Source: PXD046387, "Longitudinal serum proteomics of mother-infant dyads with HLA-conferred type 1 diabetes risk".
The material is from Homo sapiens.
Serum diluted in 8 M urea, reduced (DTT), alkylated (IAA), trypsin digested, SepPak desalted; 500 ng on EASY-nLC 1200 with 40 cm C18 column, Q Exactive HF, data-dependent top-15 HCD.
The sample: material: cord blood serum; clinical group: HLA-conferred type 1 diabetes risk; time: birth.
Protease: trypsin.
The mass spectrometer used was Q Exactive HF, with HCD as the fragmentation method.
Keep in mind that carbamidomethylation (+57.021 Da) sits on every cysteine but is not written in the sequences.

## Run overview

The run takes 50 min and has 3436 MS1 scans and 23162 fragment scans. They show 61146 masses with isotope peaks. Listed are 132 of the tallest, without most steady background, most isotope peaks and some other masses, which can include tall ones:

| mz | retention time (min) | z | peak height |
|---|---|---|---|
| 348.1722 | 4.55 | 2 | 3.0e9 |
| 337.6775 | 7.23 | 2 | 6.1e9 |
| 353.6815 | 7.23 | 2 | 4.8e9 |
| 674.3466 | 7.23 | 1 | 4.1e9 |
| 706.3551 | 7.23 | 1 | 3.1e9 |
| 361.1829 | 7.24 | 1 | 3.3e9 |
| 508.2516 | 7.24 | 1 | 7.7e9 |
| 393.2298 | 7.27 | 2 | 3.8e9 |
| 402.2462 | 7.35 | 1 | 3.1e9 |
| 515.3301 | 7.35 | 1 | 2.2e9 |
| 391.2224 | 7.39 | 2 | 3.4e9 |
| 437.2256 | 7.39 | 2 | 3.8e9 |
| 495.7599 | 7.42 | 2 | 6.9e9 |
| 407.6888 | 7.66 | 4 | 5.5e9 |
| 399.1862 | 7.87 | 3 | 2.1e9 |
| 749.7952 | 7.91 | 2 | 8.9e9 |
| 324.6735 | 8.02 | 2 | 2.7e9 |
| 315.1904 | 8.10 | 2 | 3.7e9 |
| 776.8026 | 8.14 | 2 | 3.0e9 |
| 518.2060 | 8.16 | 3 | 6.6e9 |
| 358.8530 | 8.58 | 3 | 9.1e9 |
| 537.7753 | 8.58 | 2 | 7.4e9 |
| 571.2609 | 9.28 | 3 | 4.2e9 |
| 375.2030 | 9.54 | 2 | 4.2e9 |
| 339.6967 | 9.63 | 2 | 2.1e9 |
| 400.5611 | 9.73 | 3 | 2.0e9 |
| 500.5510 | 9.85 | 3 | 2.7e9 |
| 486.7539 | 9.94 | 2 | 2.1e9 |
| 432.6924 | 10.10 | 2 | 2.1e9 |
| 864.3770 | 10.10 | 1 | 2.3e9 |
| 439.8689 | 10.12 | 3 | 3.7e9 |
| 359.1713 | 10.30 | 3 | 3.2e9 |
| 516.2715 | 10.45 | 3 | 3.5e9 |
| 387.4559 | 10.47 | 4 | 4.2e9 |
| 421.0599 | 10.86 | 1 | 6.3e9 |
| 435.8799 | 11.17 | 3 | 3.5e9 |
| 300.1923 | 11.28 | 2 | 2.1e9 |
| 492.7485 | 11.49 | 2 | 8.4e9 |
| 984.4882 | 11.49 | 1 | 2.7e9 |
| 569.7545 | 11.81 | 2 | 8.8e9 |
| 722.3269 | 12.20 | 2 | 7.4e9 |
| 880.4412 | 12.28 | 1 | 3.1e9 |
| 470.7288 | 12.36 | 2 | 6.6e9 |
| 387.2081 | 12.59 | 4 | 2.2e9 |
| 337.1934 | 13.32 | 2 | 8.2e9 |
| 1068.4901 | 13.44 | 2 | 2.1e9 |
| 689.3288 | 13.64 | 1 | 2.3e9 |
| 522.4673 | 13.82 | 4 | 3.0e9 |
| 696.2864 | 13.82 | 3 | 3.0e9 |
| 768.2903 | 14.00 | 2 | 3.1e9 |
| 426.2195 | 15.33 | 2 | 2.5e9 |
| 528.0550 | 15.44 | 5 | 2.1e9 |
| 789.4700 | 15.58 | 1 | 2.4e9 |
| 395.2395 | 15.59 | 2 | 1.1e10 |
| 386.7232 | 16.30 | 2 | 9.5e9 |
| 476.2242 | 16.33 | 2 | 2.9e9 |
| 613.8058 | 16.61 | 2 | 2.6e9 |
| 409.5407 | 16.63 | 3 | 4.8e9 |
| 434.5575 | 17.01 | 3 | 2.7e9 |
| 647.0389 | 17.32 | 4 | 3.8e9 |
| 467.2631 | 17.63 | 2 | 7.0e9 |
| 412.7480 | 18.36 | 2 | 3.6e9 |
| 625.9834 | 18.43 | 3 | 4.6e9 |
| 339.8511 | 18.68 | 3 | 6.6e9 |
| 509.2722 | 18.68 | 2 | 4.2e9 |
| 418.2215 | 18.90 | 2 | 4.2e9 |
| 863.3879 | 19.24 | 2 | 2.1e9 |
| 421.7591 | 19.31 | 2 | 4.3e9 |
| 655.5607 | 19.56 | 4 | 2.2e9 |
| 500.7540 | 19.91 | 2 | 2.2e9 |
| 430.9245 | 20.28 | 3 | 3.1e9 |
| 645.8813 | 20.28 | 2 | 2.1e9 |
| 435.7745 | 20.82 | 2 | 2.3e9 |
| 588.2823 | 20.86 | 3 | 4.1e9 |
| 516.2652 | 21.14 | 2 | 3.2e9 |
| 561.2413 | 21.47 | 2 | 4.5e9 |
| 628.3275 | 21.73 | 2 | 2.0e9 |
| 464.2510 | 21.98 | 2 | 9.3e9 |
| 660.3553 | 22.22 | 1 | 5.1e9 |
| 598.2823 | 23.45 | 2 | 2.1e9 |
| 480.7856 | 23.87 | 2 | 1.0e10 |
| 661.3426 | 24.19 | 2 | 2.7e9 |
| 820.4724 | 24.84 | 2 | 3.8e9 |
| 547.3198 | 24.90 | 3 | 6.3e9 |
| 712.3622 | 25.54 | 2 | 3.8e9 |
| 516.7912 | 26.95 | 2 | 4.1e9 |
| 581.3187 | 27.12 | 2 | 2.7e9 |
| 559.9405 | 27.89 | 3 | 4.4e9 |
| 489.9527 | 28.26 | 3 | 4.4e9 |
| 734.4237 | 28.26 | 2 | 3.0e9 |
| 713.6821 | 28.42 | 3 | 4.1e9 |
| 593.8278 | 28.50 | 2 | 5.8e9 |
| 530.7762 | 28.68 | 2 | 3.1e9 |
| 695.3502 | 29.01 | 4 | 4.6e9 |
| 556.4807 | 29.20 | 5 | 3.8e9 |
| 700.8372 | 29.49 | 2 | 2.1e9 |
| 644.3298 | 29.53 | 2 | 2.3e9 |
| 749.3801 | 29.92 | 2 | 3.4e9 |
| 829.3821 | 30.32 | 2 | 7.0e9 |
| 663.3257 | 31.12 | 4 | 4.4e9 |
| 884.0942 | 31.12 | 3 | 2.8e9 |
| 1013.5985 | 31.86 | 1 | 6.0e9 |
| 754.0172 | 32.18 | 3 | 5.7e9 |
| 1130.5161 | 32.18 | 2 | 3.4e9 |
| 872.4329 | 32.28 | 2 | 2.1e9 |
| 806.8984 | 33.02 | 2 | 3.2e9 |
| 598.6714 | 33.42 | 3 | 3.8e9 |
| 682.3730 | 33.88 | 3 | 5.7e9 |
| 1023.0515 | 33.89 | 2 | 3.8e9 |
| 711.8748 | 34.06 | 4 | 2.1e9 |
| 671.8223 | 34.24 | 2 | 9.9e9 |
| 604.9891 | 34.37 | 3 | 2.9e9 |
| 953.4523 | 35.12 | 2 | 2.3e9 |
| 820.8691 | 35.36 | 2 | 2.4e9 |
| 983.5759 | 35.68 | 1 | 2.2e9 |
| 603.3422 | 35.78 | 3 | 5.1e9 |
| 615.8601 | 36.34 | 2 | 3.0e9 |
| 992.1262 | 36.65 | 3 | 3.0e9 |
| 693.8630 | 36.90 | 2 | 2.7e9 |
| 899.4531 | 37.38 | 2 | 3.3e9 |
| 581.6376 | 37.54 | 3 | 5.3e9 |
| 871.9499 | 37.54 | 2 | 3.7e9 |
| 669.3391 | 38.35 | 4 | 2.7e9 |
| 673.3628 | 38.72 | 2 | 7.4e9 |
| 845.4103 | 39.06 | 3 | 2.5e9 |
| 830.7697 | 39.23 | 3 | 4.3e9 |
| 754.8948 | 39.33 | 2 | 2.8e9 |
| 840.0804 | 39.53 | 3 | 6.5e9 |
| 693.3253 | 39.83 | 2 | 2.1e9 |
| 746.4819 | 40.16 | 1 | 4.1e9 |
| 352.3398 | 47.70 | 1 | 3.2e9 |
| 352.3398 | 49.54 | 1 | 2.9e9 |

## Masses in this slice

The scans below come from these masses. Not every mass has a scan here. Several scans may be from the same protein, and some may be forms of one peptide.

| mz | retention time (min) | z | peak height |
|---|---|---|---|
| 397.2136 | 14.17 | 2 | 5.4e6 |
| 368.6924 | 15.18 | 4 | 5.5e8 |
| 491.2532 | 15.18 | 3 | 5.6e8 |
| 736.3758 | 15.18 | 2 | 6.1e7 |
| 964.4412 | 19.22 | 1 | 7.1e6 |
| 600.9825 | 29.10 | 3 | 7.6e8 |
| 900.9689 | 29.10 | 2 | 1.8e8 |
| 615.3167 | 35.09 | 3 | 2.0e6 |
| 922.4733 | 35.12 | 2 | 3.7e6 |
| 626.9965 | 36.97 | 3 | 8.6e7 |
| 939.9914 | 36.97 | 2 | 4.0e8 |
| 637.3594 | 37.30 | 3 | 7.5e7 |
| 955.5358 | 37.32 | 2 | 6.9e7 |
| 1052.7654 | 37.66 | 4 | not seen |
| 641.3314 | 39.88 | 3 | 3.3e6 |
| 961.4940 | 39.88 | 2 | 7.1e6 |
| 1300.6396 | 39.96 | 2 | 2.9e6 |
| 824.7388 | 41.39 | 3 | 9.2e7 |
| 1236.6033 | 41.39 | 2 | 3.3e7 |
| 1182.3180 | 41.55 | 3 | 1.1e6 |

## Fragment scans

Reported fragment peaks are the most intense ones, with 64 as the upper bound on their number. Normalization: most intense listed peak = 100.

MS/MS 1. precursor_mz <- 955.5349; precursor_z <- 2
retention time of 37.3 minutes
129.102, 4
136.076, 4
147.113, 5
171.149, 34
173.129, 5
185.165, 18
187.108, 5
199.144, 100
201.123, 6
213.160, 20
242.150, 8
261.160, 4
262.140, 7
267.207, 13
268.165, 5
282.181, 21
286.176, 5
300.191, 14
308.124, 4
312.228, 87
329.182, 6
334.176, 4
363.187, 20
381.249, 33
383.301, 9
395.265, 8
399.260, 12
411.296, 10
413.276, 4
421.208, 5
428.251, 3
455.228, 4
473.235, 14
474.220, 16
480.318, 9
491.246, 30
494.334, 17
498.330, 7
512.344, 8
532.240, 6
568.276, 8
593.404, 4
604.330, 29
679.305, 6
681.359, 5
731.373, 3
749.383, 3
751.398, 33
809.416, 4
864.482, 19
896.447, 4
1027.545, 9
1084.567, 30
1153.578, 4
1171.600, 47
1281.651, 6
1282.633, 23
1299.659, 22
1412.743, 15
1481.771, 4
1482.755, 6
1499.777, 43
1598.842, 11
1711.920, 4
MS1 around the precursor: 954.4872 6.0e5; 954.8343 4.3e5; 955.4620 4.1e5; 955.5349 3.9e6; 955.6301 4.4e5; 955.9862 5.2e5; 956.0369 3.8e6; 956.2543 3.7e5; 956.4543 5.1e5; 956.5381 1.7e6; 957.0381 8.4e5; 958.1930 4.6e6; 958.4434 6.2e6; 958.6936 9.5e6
Candidates, best first:
1. VVLVSLQSGYLFIQTDK (high, 99%)
Source protein: Complement C3 (C3, P01024)
Fragment ions:
* 129.102 = y(1)-H2O+
* 136.076 = imm(Y)
* 147.113 = y(1)+
* 171.149 = a(2)+
* 173.129 = int. SL-CO
* 185.165 = int. VL-CO
* 187.108 = int. VS
* 199.144 = b(2)+
* 201.123 = int. SL
* 213.160 = int. VL
* 242.150 = int. LQ
* 261.160 = int. LF
* 262.140 = y(2)+
* 282.181 = int. LVS-H2O
* 300.191 = int. LVS
* 308.124 = int. SGY
* 312.228 = b(3)+
* 329.182 = int. SLQ
* 334.176 = int. GYL
* 363.187 = y(3)+
* 383.301 = a(4)+
* 399.260 = int. VLVS
* 411.296 = b(4)+
* 413.276 = int. LVSL
* 421.208 = int. SGYL
* 428.251 = int. VSLQ
* 473.235 = y(4)-H2O+
* 474.220 = y(4)-NH3+
* 480.318 = b(5)-H2O+
* 491.246 = y(4)+
* 498.330 = b(5)+
* 593.404 = b(6)-H2O+
* 604.330 = y(5)+
* 751.398 = y(6)+
* 864.482 = y(7)+
* 1027.545 = y(8)+
* 1084.567 = y(9)+
* 1153.578 = y(10)-H2O+
* 1171.600 = y(10)+
* 1281.651 = y(11)-H2O+
* 1282.633 = y(11)-NH3+
* 1299.659 = y(11)+
* 1412.743 = y(12)+
* 1481.771 = y(13)-H2O+
* 1482.755 = y(13)-NH3+
* 1499.777 = y(13)+
* 1598.842 = y(14)+
* 1711.920 = y(15)+

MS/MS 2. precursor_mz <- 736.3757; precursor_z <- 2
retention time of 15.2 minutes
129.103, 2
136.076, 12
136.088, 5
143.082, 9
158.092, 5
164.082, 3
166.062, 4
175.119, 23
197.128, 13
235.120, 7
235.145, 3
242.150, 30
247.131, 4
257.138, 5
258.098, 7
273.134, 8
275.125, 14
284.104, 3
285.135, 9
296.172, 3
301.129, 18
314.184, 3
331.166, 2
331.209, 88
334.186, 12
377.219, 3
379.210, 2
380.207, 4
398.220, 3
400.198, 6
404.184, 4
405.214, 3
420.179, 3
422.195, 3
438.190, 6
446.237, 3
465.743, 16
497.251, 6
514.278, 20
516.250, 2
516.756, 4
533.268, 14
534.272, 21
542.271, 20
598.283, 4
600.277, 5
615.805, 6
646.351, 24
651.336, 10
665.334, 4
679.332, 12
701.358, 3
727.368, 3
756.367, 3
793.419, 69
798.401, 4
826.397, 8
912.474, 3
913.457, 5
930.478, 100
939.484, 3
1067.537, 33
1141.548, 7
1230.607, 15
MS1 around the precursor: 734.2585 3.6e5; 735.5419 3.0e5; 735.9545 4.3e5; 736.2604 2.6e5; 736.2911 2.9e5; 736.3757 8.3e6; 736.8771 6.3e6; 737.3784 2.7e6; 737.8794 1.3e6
Candidates, best first:
1. AAVYHHFISDGVR (high, 99%)
Source protein: Complement C3 (C3, P01024)
Fragment ions:
* 136.076 = imm(Y)
* 143.082 = b(2)+
* 158.092 = y(1)-NH3+
* 175.119 = y(1)+
* 242.150 = b(3)+
* 247.131 = int. HH-CO
* 257.138 = int. HF-CO
* 273.134 = int. YH-CO
* 275.125 = int. HH
* 285.135 = int. HF
* 301.129 = int. YH
* 314.184 = y(3)-NH3+
* 331.166 = b(6)-H2O++
* 331.209 = y(3)+
* 377.219 = a(4)+
* 398.220 = int. HFI
* 400.198 = int. VYH
* 405.214 = b(4)+
* 422.195 = int. HHF
* 438.190 = int. YHH
* 446.237 = y(4)+
* 465.743 = y(8)++
* 514.278 = a(5)+
* 533.268 = y(5)+
* 534.272 = y(9)++
* 542.271 = b(5)+
* 615.805 = y(10)++
* 646.351 = y(6)+
* 651.336 = a(6)+
* 665.334 = y(11)++
* 679.332 = b(6)+
* 727.368 = parent-H2O++
* 793.419 = y(7)+
* 798.401 = a(7)+
* 826.397 = b(7)+
* 912.474 = y(8)-H2O+
* 913.457 = y(8)-NH3+
* 930.478 = y(8)+
* 939.484 = b(8)+
* 1067.537 = y(9)+
* 1141.548 = b(10)+
* 1230.607 = y(10)+

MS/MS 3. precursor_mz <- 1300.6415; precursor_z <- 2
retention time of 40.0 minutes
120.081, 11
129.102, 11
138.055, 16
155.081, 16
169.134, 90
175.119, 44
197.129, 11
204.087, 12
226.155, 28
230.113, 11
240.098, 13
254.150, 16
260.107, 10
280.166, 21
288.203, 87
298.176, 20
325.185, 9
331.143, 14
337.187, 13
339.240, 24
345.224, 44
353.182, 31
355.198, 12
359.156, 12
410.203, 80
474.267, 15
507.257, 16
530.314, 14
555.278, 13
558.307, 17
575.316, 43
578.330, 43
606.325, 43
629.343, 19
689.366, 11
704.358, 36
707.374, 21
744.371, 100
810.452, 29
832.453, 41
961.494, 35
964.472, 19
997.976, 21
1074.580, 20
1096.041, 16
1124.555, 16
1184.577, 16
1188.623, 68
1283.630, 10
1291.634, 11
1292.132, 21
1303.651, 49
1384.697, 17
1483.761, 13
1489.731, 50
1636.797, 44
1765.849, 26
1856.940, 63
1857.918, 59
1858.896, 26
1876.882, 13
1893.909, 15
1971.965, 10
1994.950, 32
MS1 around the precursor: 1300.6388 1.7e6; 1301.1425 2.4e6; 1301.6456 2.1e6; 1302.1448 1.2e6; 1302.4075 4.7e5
Candidates, best first:
1. KGICVADPFEVTVMQDFFIDLR (fairly high, 90%)
Source protein: Complement C3 (C3, P01024)
Fragment ions:
* 120.081 = imm(F)
* 175.119 = y(1)+
* 288.203 = y(2)+
* 331.143 = int. GIC
* 530.314 = a(5)+
* 558.307 = b(5)+
* 629.343 = b(6)+
* 744.371 = b(7)+
* 810.452 = y(6)+
* 1184.577 = y(9)+
* 1291.634 = parent-H2O++
* 1292.132 = parent-NH3++
* 1384.697 = y(11)+
* 1483.761 = y(12)+
* 1856.940 = y(15)+
* 1971.965 = y(16)+

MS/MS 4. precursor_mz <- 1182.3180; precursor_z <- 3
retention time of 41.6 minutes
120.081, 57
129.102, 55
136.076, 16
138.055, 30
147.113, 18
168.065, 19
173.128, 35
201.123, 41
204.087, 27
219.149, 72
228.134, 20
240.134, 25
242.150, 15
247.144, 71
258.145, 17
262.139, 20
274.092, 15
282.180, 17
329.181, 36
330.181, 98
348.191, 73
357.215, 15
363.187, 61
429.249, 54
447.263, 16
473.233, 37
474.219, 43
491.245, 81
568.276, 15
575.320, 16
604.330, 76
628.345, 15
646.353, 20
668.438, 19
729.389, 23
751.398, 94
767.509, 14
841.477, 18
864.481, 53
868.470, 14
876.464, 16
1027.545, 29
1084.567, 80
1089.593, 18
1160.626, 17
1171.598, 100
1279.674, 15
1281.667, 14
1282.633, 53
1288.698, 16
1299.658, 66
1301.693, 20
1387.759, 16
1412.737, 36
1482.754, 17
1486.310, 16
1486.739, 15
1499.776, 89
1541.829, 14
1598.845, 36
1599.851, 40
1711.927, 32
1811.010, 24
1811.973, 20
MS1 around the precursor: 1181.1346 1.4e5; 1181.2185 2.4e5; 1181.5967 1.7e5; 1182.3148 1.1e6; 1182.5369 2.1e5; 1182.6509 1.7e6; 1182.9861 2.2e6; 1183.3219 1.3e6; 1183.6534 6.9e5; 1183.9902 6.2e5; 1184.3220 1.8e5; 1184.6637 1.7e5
Relative to scan 1, the neutral mass is about 1634.88 Da heavier. Shared peaks include that scan's y(8)+, y(9)+, y(10)+, y(11)+, y(12)+, y(13)+, y(14)+ and y(15)+.
Candidates, best first:
1. FVTVQATFGTQVVEKVVLVSLQSGYLFIQTDK (high, 99%)
Source protein: Complement C3 (C3, P01024)
Fragment ions:
* 120.081 = imm(F)
* 129.102 = y(1)-H2O+
* 136.076 = imm(Y)
* 147.113 = y(1)+
* 173.128 = int. VT-CO
* 201.123 = int. VT
* 219.149 = a(2)+
* 228.134 = int. VQ
* 240.134 = int. EK-H2O
* 242.150 = int. LQ
* 247.144 = b(2)+
* 258.145 = int. EK
* 262.139 = y(2)+
* 329.181 = int. TVQ
* 330.181 = b(3)-H2O+
* 348.191 = b(3)+
* 357.215 = int. VEK
* 363.187 = y(3)+
* 429.249 = b(4)-H2O+
* 447.263 = b(4)+
* 473.233 = y(4)-H2O+
* 474.219 = y(4)-NH3+
* 491.245 = y(4)+
* 575.320 = b(5)+
* 604.330 = y(5)+
* 628.345 = b(6)-H2O+
* 646.353 = b(6)+
* 729.389 = b(7)-H2O+
* 751.398 = y(6)+
* 864.481 = y(7)+
* 876.464 = b(8)-H2O+
* 1027.545 = y(8)+
* 1084.567 = y(9)+
* 1171.598 = y(10)+
* 1279.674 = b(12)+
* 1282.633 = y(11)-NH3+
* 1299.658 = y(11)+
* 1412.737 = y(12)+
* 1482.754 = y(13)-NH3+
* 1499.776 = y(13)+
* 1598.845 = y(14)+
* 1599.851 = y(14)+ isotope
* 1711.927 = y(15)+

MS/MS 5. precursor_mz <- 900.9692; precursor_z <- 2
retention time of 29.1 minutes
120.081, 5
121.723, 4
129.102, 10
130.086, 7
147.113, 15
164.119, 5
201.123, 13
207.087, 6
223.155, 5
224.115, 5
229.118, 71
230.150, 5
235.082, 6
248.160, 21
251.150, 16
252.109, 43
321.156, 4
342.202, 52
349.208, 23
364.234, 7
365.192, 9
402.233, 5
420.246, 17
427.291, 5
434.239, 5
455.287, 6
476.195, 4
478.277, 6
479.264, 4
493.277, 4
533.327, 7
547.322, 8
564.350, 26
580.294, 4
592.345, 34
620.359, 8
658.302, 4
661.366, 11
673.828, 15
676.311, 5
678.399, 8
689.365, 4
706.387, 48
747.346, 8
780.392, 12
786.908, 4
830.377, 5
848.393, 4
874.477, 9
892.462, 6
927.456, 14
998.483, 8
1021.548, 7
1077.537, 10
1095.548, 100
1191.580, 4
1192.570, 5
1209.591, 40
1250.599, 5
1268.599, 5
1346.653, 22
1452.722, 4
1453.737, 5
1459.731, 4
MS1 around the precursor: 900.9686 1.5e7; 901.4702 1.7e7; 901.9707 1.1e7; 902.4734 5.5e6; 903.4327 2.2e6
Candidates, best first:
1. VELLHNPAFCSLATTK (high, 99%)
Source protein: Complement C3 (C3, P01024)
Fragment ions:
* 120.081 = imm(F)
* 129.102 = y(1)-H2O+
* 130.086 = y(1)-NH3+
* 147.113 = y(1)+
* 201.123 = a(2)+
* 223.155 = int. LH-CO
* 224.115 = int. HN-CO
* 229.118 = b(2)+
* 230.150 = y(2)-H2O+
* 248.160 = y(2)+
* 251.150 = int. LH
* 252.109 = int. HN
* 342.202 = b(3)+
* 349.208 = y(3)+
* 364.234 = int. LLH
* 365.192 = int. LHN
* 402.233 = y(4)-H2O+
* 420.246 = y(4)+
* 427.291 = a(4)+
* 455.287 = b(4)+
* 476.195 = int. PAFC
* 478.277 = int. LLHN
* 493.277 = int. ELLH
* 533.327 = y(5)+
* 564.350 = a(5)+
* 592.345 = b(5)+
* 620.359 = y(6)+
* 673.828 = y(12)++
* 676.311 = int. PAFCSL
* 689.365 = b(6)-NH3+
* 706.387 = b(6)+
* 780.392 = y(7)+
* 786.908 = y(14)++
* 874.477 = b(8)+
* 892.462 = parent-NH3++
* 927.456 = y(8)+
* 1021.548 = b(9)+
* 1077.537 = y(10)-H2O+
* 1095.548 = y(10)+
* 1191.580 = y(11)-H2O+
* 1192.570 = y(11)-NH3+
* 1209.591 = y(11)+
* 1250.599 = b(11)-H2O+
* 1268.599 = b(11)+
* 1346.653 = y(12)+
* 1452.722 = b(13)+
* 1453.737 = b(13)+ isotope
* 1459.731 = y(13)+

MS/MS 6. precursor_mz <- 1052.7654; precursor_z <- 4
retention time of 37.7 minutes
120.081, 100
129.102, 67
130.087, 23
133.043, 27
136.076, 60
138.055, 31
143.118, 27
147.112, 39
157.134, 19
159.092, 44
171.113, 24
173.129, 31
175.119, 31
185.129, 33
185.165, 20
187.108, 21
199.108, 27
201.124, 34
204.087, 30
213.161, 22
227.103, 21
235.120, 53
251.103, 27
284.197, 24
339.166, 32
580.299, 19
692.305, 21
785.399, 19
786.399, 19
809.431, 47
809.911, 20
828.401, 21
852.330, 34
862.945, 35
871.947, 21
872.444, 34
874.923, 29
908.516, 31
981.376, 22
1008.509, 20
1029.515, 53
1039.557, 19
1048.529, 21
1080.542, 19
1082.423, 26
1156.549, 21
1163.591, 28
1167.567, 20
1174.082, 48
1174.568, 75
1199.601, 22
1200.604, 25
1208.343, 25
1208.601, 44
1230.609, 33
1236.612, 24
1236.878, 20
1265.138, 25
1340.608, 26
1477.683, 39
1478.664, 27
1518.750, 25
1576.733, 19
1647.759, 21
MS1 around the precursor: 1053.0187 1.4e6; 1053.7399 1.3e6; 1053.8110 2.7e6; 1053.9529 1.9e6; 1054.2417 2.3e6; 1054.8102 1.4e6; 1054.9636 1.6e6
Candidates, best first:
1. LKHLIVTPSGCGEQN(-17.03)MIGMTPTVIAVHYLDETEQWEK (very low, 25%)
2. LKHLIVTPSGCGEQ(-17.03)NMIGMTPTVIAVHYLDETEQWEK (very low, 10%)
Source protein: Complement C3 (C3, P01024), if the peptide is right
Fragment ions under the best match:
* 129.102 = y(1)-H2O+
* 130.087 = y(1)-NH3+
* 133.043 = imm(C(cam))
* 136.076 = imm(Y)
* 147.112 = y(1)+
* 159.092 = imm(W)
* 284.197 = int. VIA
* 874.923 = b(16)++
* 1029.515 = y(17)++
* 1048.529 = parent-NH3++++
* 1174.082 = y(20)++
* 1230.609 = y(21)++
* 1340.608 = y(10)+
* 1477.683 = y(11)+
* 1576.733 = y(12)+
* 1647.759 = y(13)+

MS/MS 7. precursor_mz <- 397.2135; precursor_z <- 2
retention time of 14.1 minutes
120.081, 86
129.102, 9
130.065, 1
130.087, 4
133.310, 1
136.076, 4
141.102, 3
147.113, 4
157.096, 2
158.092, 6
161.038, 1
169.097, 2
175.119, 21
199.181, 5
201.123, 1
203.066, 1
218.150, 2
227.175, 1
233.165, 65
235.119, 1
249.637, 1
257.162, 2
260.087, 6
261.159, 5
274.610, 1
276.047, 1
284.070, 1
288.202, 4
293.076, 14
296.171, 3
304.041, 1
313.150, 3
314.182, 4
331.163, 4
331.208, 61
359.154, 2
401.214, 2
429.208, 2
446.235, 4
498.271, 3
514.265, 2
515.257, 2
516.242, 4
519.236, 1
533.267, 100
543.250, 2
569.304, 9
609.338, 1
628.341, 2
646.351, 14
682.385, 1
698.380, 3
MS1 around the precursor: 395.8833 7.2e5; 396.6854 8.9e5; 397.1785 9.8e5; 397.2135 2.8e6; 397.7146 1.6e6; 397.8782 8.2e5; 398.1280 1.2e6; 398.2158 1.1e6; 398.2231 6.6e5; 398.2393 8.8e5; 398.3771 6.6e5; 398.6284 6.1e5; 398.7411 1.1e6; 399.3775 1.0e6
Relative to scan 2, this peptide measures about 678.32 Da lighter. Recurring here: that scan's y(1)+, y(3)+, y(4)+, y(5)+ and y(6)+. Moved by the same mass: that scan's b(8)+ to 261.159 (b(2)+ here).
Candidates, best first:
1. FISDGVR (high, 99%)
Source protein: Complement C3 (C3, P01024)
Fragment ions:
* 120.081 = imm(F)
* 129.102 = int. GV-CO
* 157.096 = int. GV
* 158.092 = y(1)-NH3+
* 175.119 = y(1)+
* 201.123 = int. IS
* 203.066 = int. SD
* 233.165 = a(2)+
* 257.162 = y(2)-NH3+
* 260.087 = int. SDG
* 261.159 = b(2)+
* 314.182 = y(3)-NH3+
* 331.208 = y(3)+
* 359.154 = int. SDGV
* 429.208 = y(4)-NH3+
* 446.235 = y(4)+
* 515.257 = y(5)-H2O+
* 516.242 = y(5)-NH3+
* 533.267 = y(5)+
* 628.341 = y(6)-H2O+
* 646.351 = y(6)+

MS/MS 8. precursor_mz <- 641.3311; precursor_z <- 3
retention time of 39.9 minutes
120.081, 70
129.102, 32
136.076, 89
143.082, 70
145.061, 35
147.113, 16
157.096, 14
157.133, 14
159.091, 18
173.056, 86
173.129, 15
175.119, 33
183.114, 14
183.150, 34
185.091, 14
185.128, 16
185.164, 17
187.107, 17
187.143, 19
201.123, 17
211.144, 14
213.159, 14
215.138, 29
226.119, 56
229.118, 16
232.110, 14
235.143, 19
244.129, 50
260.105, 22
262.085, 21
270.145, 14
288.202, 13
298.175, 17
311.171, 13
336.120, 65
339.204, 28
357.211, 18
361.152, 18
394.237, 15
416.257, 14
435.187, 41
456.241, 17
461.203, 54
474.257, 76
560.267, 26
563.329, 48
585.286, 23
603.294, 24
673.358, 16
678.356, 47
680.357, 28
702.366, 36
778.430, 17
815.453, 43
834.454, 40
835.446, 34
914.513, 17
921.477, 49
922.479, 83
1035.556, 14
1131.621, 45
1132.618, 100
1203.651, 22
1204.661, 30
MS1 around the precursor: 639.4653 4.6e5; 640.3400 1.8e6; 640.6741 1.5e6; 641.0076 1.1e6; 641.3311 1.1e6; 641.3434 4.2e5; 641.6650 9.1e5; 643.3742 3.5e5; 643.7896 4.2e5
Candidates, best first:
1. (+43.01)-EYVLPSFEVIVEPTEK (fairly high, 90%)
Source protein: Complement C3 (C3, P01024)
Fragment ions:
* 120.081 = imm(F)
* 129.102 = y(1)-H2O+
* 136.076 = imm(Y)
* 145.061 = a(1)+
* 147.113 = y(1)+
* 173.056 = b(1)+
* 229.118 = y(4)-NH3++
* 298.175 = int. LPS
* 336.120 = b(2)+
* 435.187 = b(3)+
* 456.241 = y(4)-H2O+
* 461.203 = int. PSFE
* 474.257 = y(4)+
* 585.286 = y(5)-H2O+
* 603.294 = y(5)+
* 673.358 = int. PSFEVI
* 702.366 = y(6)+
* 815.453 = y(7)+
* 914.513 = y(8)+

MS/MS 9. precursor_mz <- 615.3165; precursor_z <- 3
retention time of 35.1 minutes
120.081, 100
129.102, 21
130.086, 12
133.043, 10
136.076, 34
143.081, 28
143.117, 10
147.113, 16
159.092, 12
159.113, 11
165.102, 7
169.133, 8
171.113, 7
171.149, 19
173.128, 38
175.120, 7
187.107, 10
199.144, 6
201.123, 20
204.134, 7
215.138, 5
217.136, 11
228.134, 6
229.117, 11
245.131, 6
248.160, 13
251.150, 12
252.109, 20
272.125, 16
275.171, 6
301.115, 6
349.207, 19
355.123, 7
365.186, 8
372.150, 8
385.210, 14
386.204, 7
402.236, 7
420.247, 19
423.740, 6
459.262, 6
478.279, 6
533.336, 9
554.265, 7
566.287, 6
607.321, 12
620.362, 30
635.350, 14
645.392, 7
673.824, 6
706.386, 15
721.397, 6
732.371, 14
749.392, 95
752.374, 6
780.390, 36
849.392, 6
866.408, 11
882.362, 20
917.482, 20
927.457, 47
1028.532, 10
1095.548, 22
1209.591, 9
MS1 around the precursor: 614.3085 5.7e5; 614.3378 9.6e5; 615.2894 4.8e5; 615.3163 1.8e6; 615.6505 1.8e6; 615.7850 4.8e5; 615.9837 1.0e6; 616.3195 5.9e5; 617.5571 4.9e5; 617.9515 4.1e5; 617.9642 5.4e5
Against scan 5, this peptide measures about 43.00 Da heavier. Recurring here: that scan's y(3)+, y(4)+, y(6)+, y(7)+, y(8)+, y(10)+, y(11)+ and y(12)++. Shifted by that mass: that scan's b(2)+ to 272.125, b(3)+ to 385.210, b(5)+ to 635.350, b(6)+ to 749.392, b(8)+ to 917.482.
Candidates, best first:
1. (+43.01)-VELLHNPAFCSLATTK (fairly high, 85%)
Source protein: Complement C3 (C3, P01024)
Fragment ions:
* 120.081 = imm(F)
* 129.102 = y(1)-H2O+
* 130.086 = y(1)-NH3+
* 133.043 = imm(C(cam))
* 143.081 = b(1)+
* 147.113 = y(1)+
* 173.128 = int. SL-CO
* 201.123 = int. SL
* 248.160 = y(2)+
* 251.150 = int. LH
* 252.109 = int. HN
* 272.125 = b(2)+
* 349.207 = y(3)+
* 385.210 = b(3)+
* 402.236 = y(4)-H2O+
* 420.247 = y(4)+
* 478.279 = int. LLHN
* 620.362 = y(6)+
* 635.350 = b(5)+
* 673.824 = y(12)++
* 721.397 = a(6)+
* 732.371 = b(6)-NH3+
* 749.392 = b(6)+
* 780.390 = y(7)+
* 917.482 = b(8)+
* 927.457 = y(8)+
* 1095.548 = y(10)+
* 1209.591 = y(11)+

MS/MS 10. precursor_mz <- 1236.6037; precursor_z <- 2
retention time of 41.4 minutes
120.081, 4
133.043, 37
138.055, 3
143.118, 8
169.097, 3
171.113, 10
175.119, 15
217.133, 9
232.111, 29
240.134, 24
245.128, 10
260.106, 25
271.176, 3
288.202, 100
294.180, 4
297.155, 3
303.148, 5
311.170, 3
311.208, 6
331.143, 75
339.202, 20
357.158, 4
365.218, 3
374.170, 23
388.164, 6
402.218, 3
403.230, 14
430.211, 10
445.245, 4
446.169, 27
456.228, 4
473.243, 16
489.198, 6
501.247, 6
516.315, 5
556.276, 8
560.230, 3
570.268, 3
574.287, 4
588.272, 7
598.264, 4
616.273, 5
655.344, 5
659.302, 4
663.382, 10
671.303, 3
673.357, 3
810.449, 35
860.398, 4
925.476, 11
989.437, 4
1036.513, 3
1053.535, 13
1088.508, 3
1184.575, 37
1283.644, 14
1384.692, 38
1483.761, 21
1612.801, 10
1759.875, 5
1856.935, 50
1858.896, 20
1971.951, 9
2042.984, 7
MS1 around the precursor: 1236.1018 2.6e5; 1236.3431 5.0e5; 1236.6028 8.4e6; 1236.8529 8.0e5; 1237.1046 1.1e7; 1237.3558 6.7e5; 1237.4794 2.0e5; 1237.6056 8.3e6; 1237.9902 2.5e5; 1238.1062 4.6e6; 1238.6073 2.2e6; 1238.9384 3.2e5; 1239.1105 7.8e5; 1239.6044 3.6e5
Compared with scan 3, this peptide measures about 128.08 Da lighter. The peaks in common include that scan's y(1)+, y(2)+, y(6)+, y(9)+, y(11)+, y(12)+, y(15)+ and y(16)+.
Candidates, best first:
1. GICVADPFEVTVMQDFFIDLR (high, 99%)
Source protein: Complement C3 (C3, P01024)
Fragment ions:
* 120.081 = imm(F)
* 133.043 = imm(C(cam))
* 143.118 = a(2)+
* 171.113 = b(2)+
* 175.119 = y(1)+
* 217.133 = int. PF-CO
* 232.111 = int. CV-CO
* 245.128 = int. PF
* 260.106 = int. CV
* 271.176 = y(2)-NH3+
* 288.202 = y(2)+
* 303.148 = a(3)+
* 331.143 = b(3)+
* 374.170 = int. PFE
* 402.218 = a(4)+
* 403.230 = y(3)+
* 430.211 = b(4)+
* 446.169 = int. CVAD
* 489.198 = int. DPFE
* 501.247 = b(5)+
* 516.315 = y(4)+
* 574.287 = int. PFEVT
* 598.264 = b(6)-H2O+
* 616.273 = b(6)+
* 663.382 = y(5)+
* 673.357 = int. PFEVTV
* 810.449 = y(6)+
* 860.398 = b(8)+
* 925.476 = y(7)+
* 989.437 = b(9)+
* 1036.513 = y(8)-NH3+
* 1053.535 = y(8)+
* 1088.508 = b(10)+
* 1184.575 = y(9)+
* 1283.644 = y(10)+
* 1384.692 = y(11)+
* 1483.761 = y(12)+
* 1612.801 = y(13)+
* 1759.875 = y(14)+
* 1856.935 = y(15)+
* 1971.951 = y(16)+
* 2042.984 = y(17)+

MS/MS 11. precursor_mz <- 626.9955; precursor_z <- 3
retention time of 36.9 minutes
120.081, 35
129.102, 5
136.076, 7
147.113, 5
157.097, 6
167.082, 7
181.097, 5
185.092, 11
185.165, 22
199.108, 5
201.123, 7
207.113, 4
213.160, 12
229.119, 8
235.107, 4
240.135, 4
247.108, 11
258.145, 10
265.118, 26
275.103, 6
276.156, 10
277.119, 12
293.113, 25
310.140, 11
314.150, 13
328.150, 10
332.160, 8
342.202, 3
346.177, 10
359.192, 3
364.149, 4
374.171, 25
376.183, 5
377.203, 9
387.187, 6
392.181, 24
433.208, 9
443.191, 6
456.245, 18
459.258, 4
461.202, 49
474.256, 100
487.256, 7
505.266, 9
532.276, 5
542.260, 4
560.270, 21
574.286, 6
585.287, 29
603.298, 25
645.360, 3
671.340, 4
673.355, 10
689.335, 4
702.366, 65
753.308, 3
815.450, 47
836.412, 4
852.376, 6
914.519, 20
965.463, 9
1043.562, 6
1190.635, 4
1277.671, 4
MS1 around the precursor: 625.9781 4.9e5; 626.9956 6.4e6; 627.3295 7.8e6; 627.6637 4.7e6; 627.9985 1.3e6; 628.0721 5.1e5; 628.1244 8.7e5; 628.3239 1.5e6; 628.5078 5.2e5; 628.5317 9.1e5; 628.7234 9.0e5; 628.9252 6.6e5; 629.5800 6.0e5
Compared with scan 8, the neutral mass is about 43.01 Da lighter. Recurring here: that scan's y(1)+, y(4)+, y(5)+, y(6)+, y(7)+ and y(8)+. Shifted by that mass: scan 8's b(2)+ to 293.113, b(3)+ to 392.181.
Candidates, best first:
1. EYVLPSFEVIVEPTEK (high, 99%)
Source protein: Complement C3 (C3, P01024)
Fragment ions:
* 120.081 = imm(F)
* 129.102 = y(1)-H2O+
* 136.076 = imm(Y)
* 147.113 = y(1)+
* 157.097 = int. PS-CO
* 167.082 = int. PS-H2O
* 181.097 = int. PT-H2O
* 185.092 = int. PS
* 185.165 = int. VL-CO
* 199.108 = int. PT
* 207.113 = int. SF-CO
* 213.160 = int. VL
* 229.119 = y(4)-NH3++
* 235.107 = int. SF
* 258.145 = y(2)-H2O+
* 265.118 = a(2)+
* 275.103 = b(2)-H2O+
* 276.156 = y(2)+
* 277.119 = int. FE
* 293.113 = b(2)+
* 310.140 = int. EPT-H2O
* 314.150 = int. PSF-H2O
* 328.150 = int. EPT
* 332.160 = int. PSF
* 342.202 = int. EVI
* 359.192 = y(3)-H2O+
* 364.149 = int. SFE
* 374.171 = b(3)-H2O+
* 376.183 = int. FEV
* 377.203 = y(3)+
* 392.181 = b(3)+
* 456.245 = y(4)-H2O+
* 461.202 = int. PSFE
* 474.256 = y(4)+
* 487.256 = b(4)-H2O+
* 505.266 = b(4)+
* 560.270 = int. PSFEV
* 585.287 = y(5)-H2O+
* 603.298 = y(5)+
* 671.340 = b(6)-H2O+
* 673.355 = int. PSFEVI
* 702.366 = y(6)+
* 815.450 = y(7)+
* 836.412 = b(7)+
* 914.519 = y(8)+
* 965.463 = b(8)+
* 1043.562 = y(9)+
* 1190.635 = y(10)+
* 1277.671 = y(11)+

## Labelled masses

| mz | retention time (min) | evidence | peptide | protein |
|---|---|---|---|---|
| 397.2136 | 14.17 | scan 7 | FISDGVR | C3 |
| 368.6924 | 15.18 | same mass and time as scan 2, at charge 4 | AAVYHHFISDGVR | C3 |
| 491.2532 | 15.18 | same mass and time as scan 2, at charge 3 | AAVYHHFISDGVR | C3 |
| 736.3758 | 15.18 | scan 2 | AAVYHHFISDGVR | C3 |
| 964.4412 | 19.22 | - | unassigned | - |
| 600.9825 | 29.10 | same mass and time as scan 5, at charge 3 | VELLHNPAFCSLATTK | C3 |
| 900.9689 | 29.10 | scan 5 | VELLHNPAFCSLATTK | C3 |
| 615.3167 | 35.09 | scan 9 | (+43.01)-VELLHNPAFCSLATTK | C3 |
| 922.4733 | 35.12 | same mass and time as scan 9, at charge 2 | (+43.01)-VELLHNPAFCSLATTK | C3 |
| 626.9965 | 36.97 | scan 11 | EYVLPSFEVIVEPTEK | C3 |
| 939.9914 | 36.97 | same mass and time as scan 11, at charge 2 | EYVLPSFEVIVEPTEK | C3 |
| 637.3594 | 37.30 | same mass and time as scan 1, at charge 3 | VVLVSLQSGYLFIQTDK | C3 |
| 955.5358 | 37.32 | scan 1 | VVLVSLQSGYLFIQTDK | C3 |
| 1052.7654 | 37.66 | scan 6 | LKHLIVTPSGCGEQN(-17.03)MIGMTPTVIAVHYLDETEQWEK (only a guess) | C3, if the peptide is right |
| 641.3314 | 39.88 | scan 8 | (+43.01)-EYVLPSFEVIVEPTEK | C3 |
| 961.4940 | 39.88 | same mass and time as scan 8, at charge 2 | (+43.01)-EYVLPSFEVIVEPTEK | C3 |
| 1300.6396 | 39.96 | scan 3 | KGICVADPFEVTVMQDFFIDLR | C3 |
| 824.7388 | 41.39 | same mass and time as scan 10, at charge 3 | GICVADPFEVTVMQDFFIDLR | C3 |
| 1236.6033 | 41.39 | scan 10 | GICVADPFEVTVMQDFFIDLR | C3 |
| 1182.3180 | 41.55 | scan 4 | FVTVQATFGTQVVEKVVLVSLQSGYLFIQTDK | C3 |

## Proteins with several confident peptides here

- Scans 1, 2, 3, 4, 5, 7, 8, 9, 10 and 11: 8 peptides of Complement C3 (C3, P01024). These scans cover residues 105-136, 226-241, 813-834, 864-879 and 914-926 of its 1663 residues. Scan 6 may belong here too.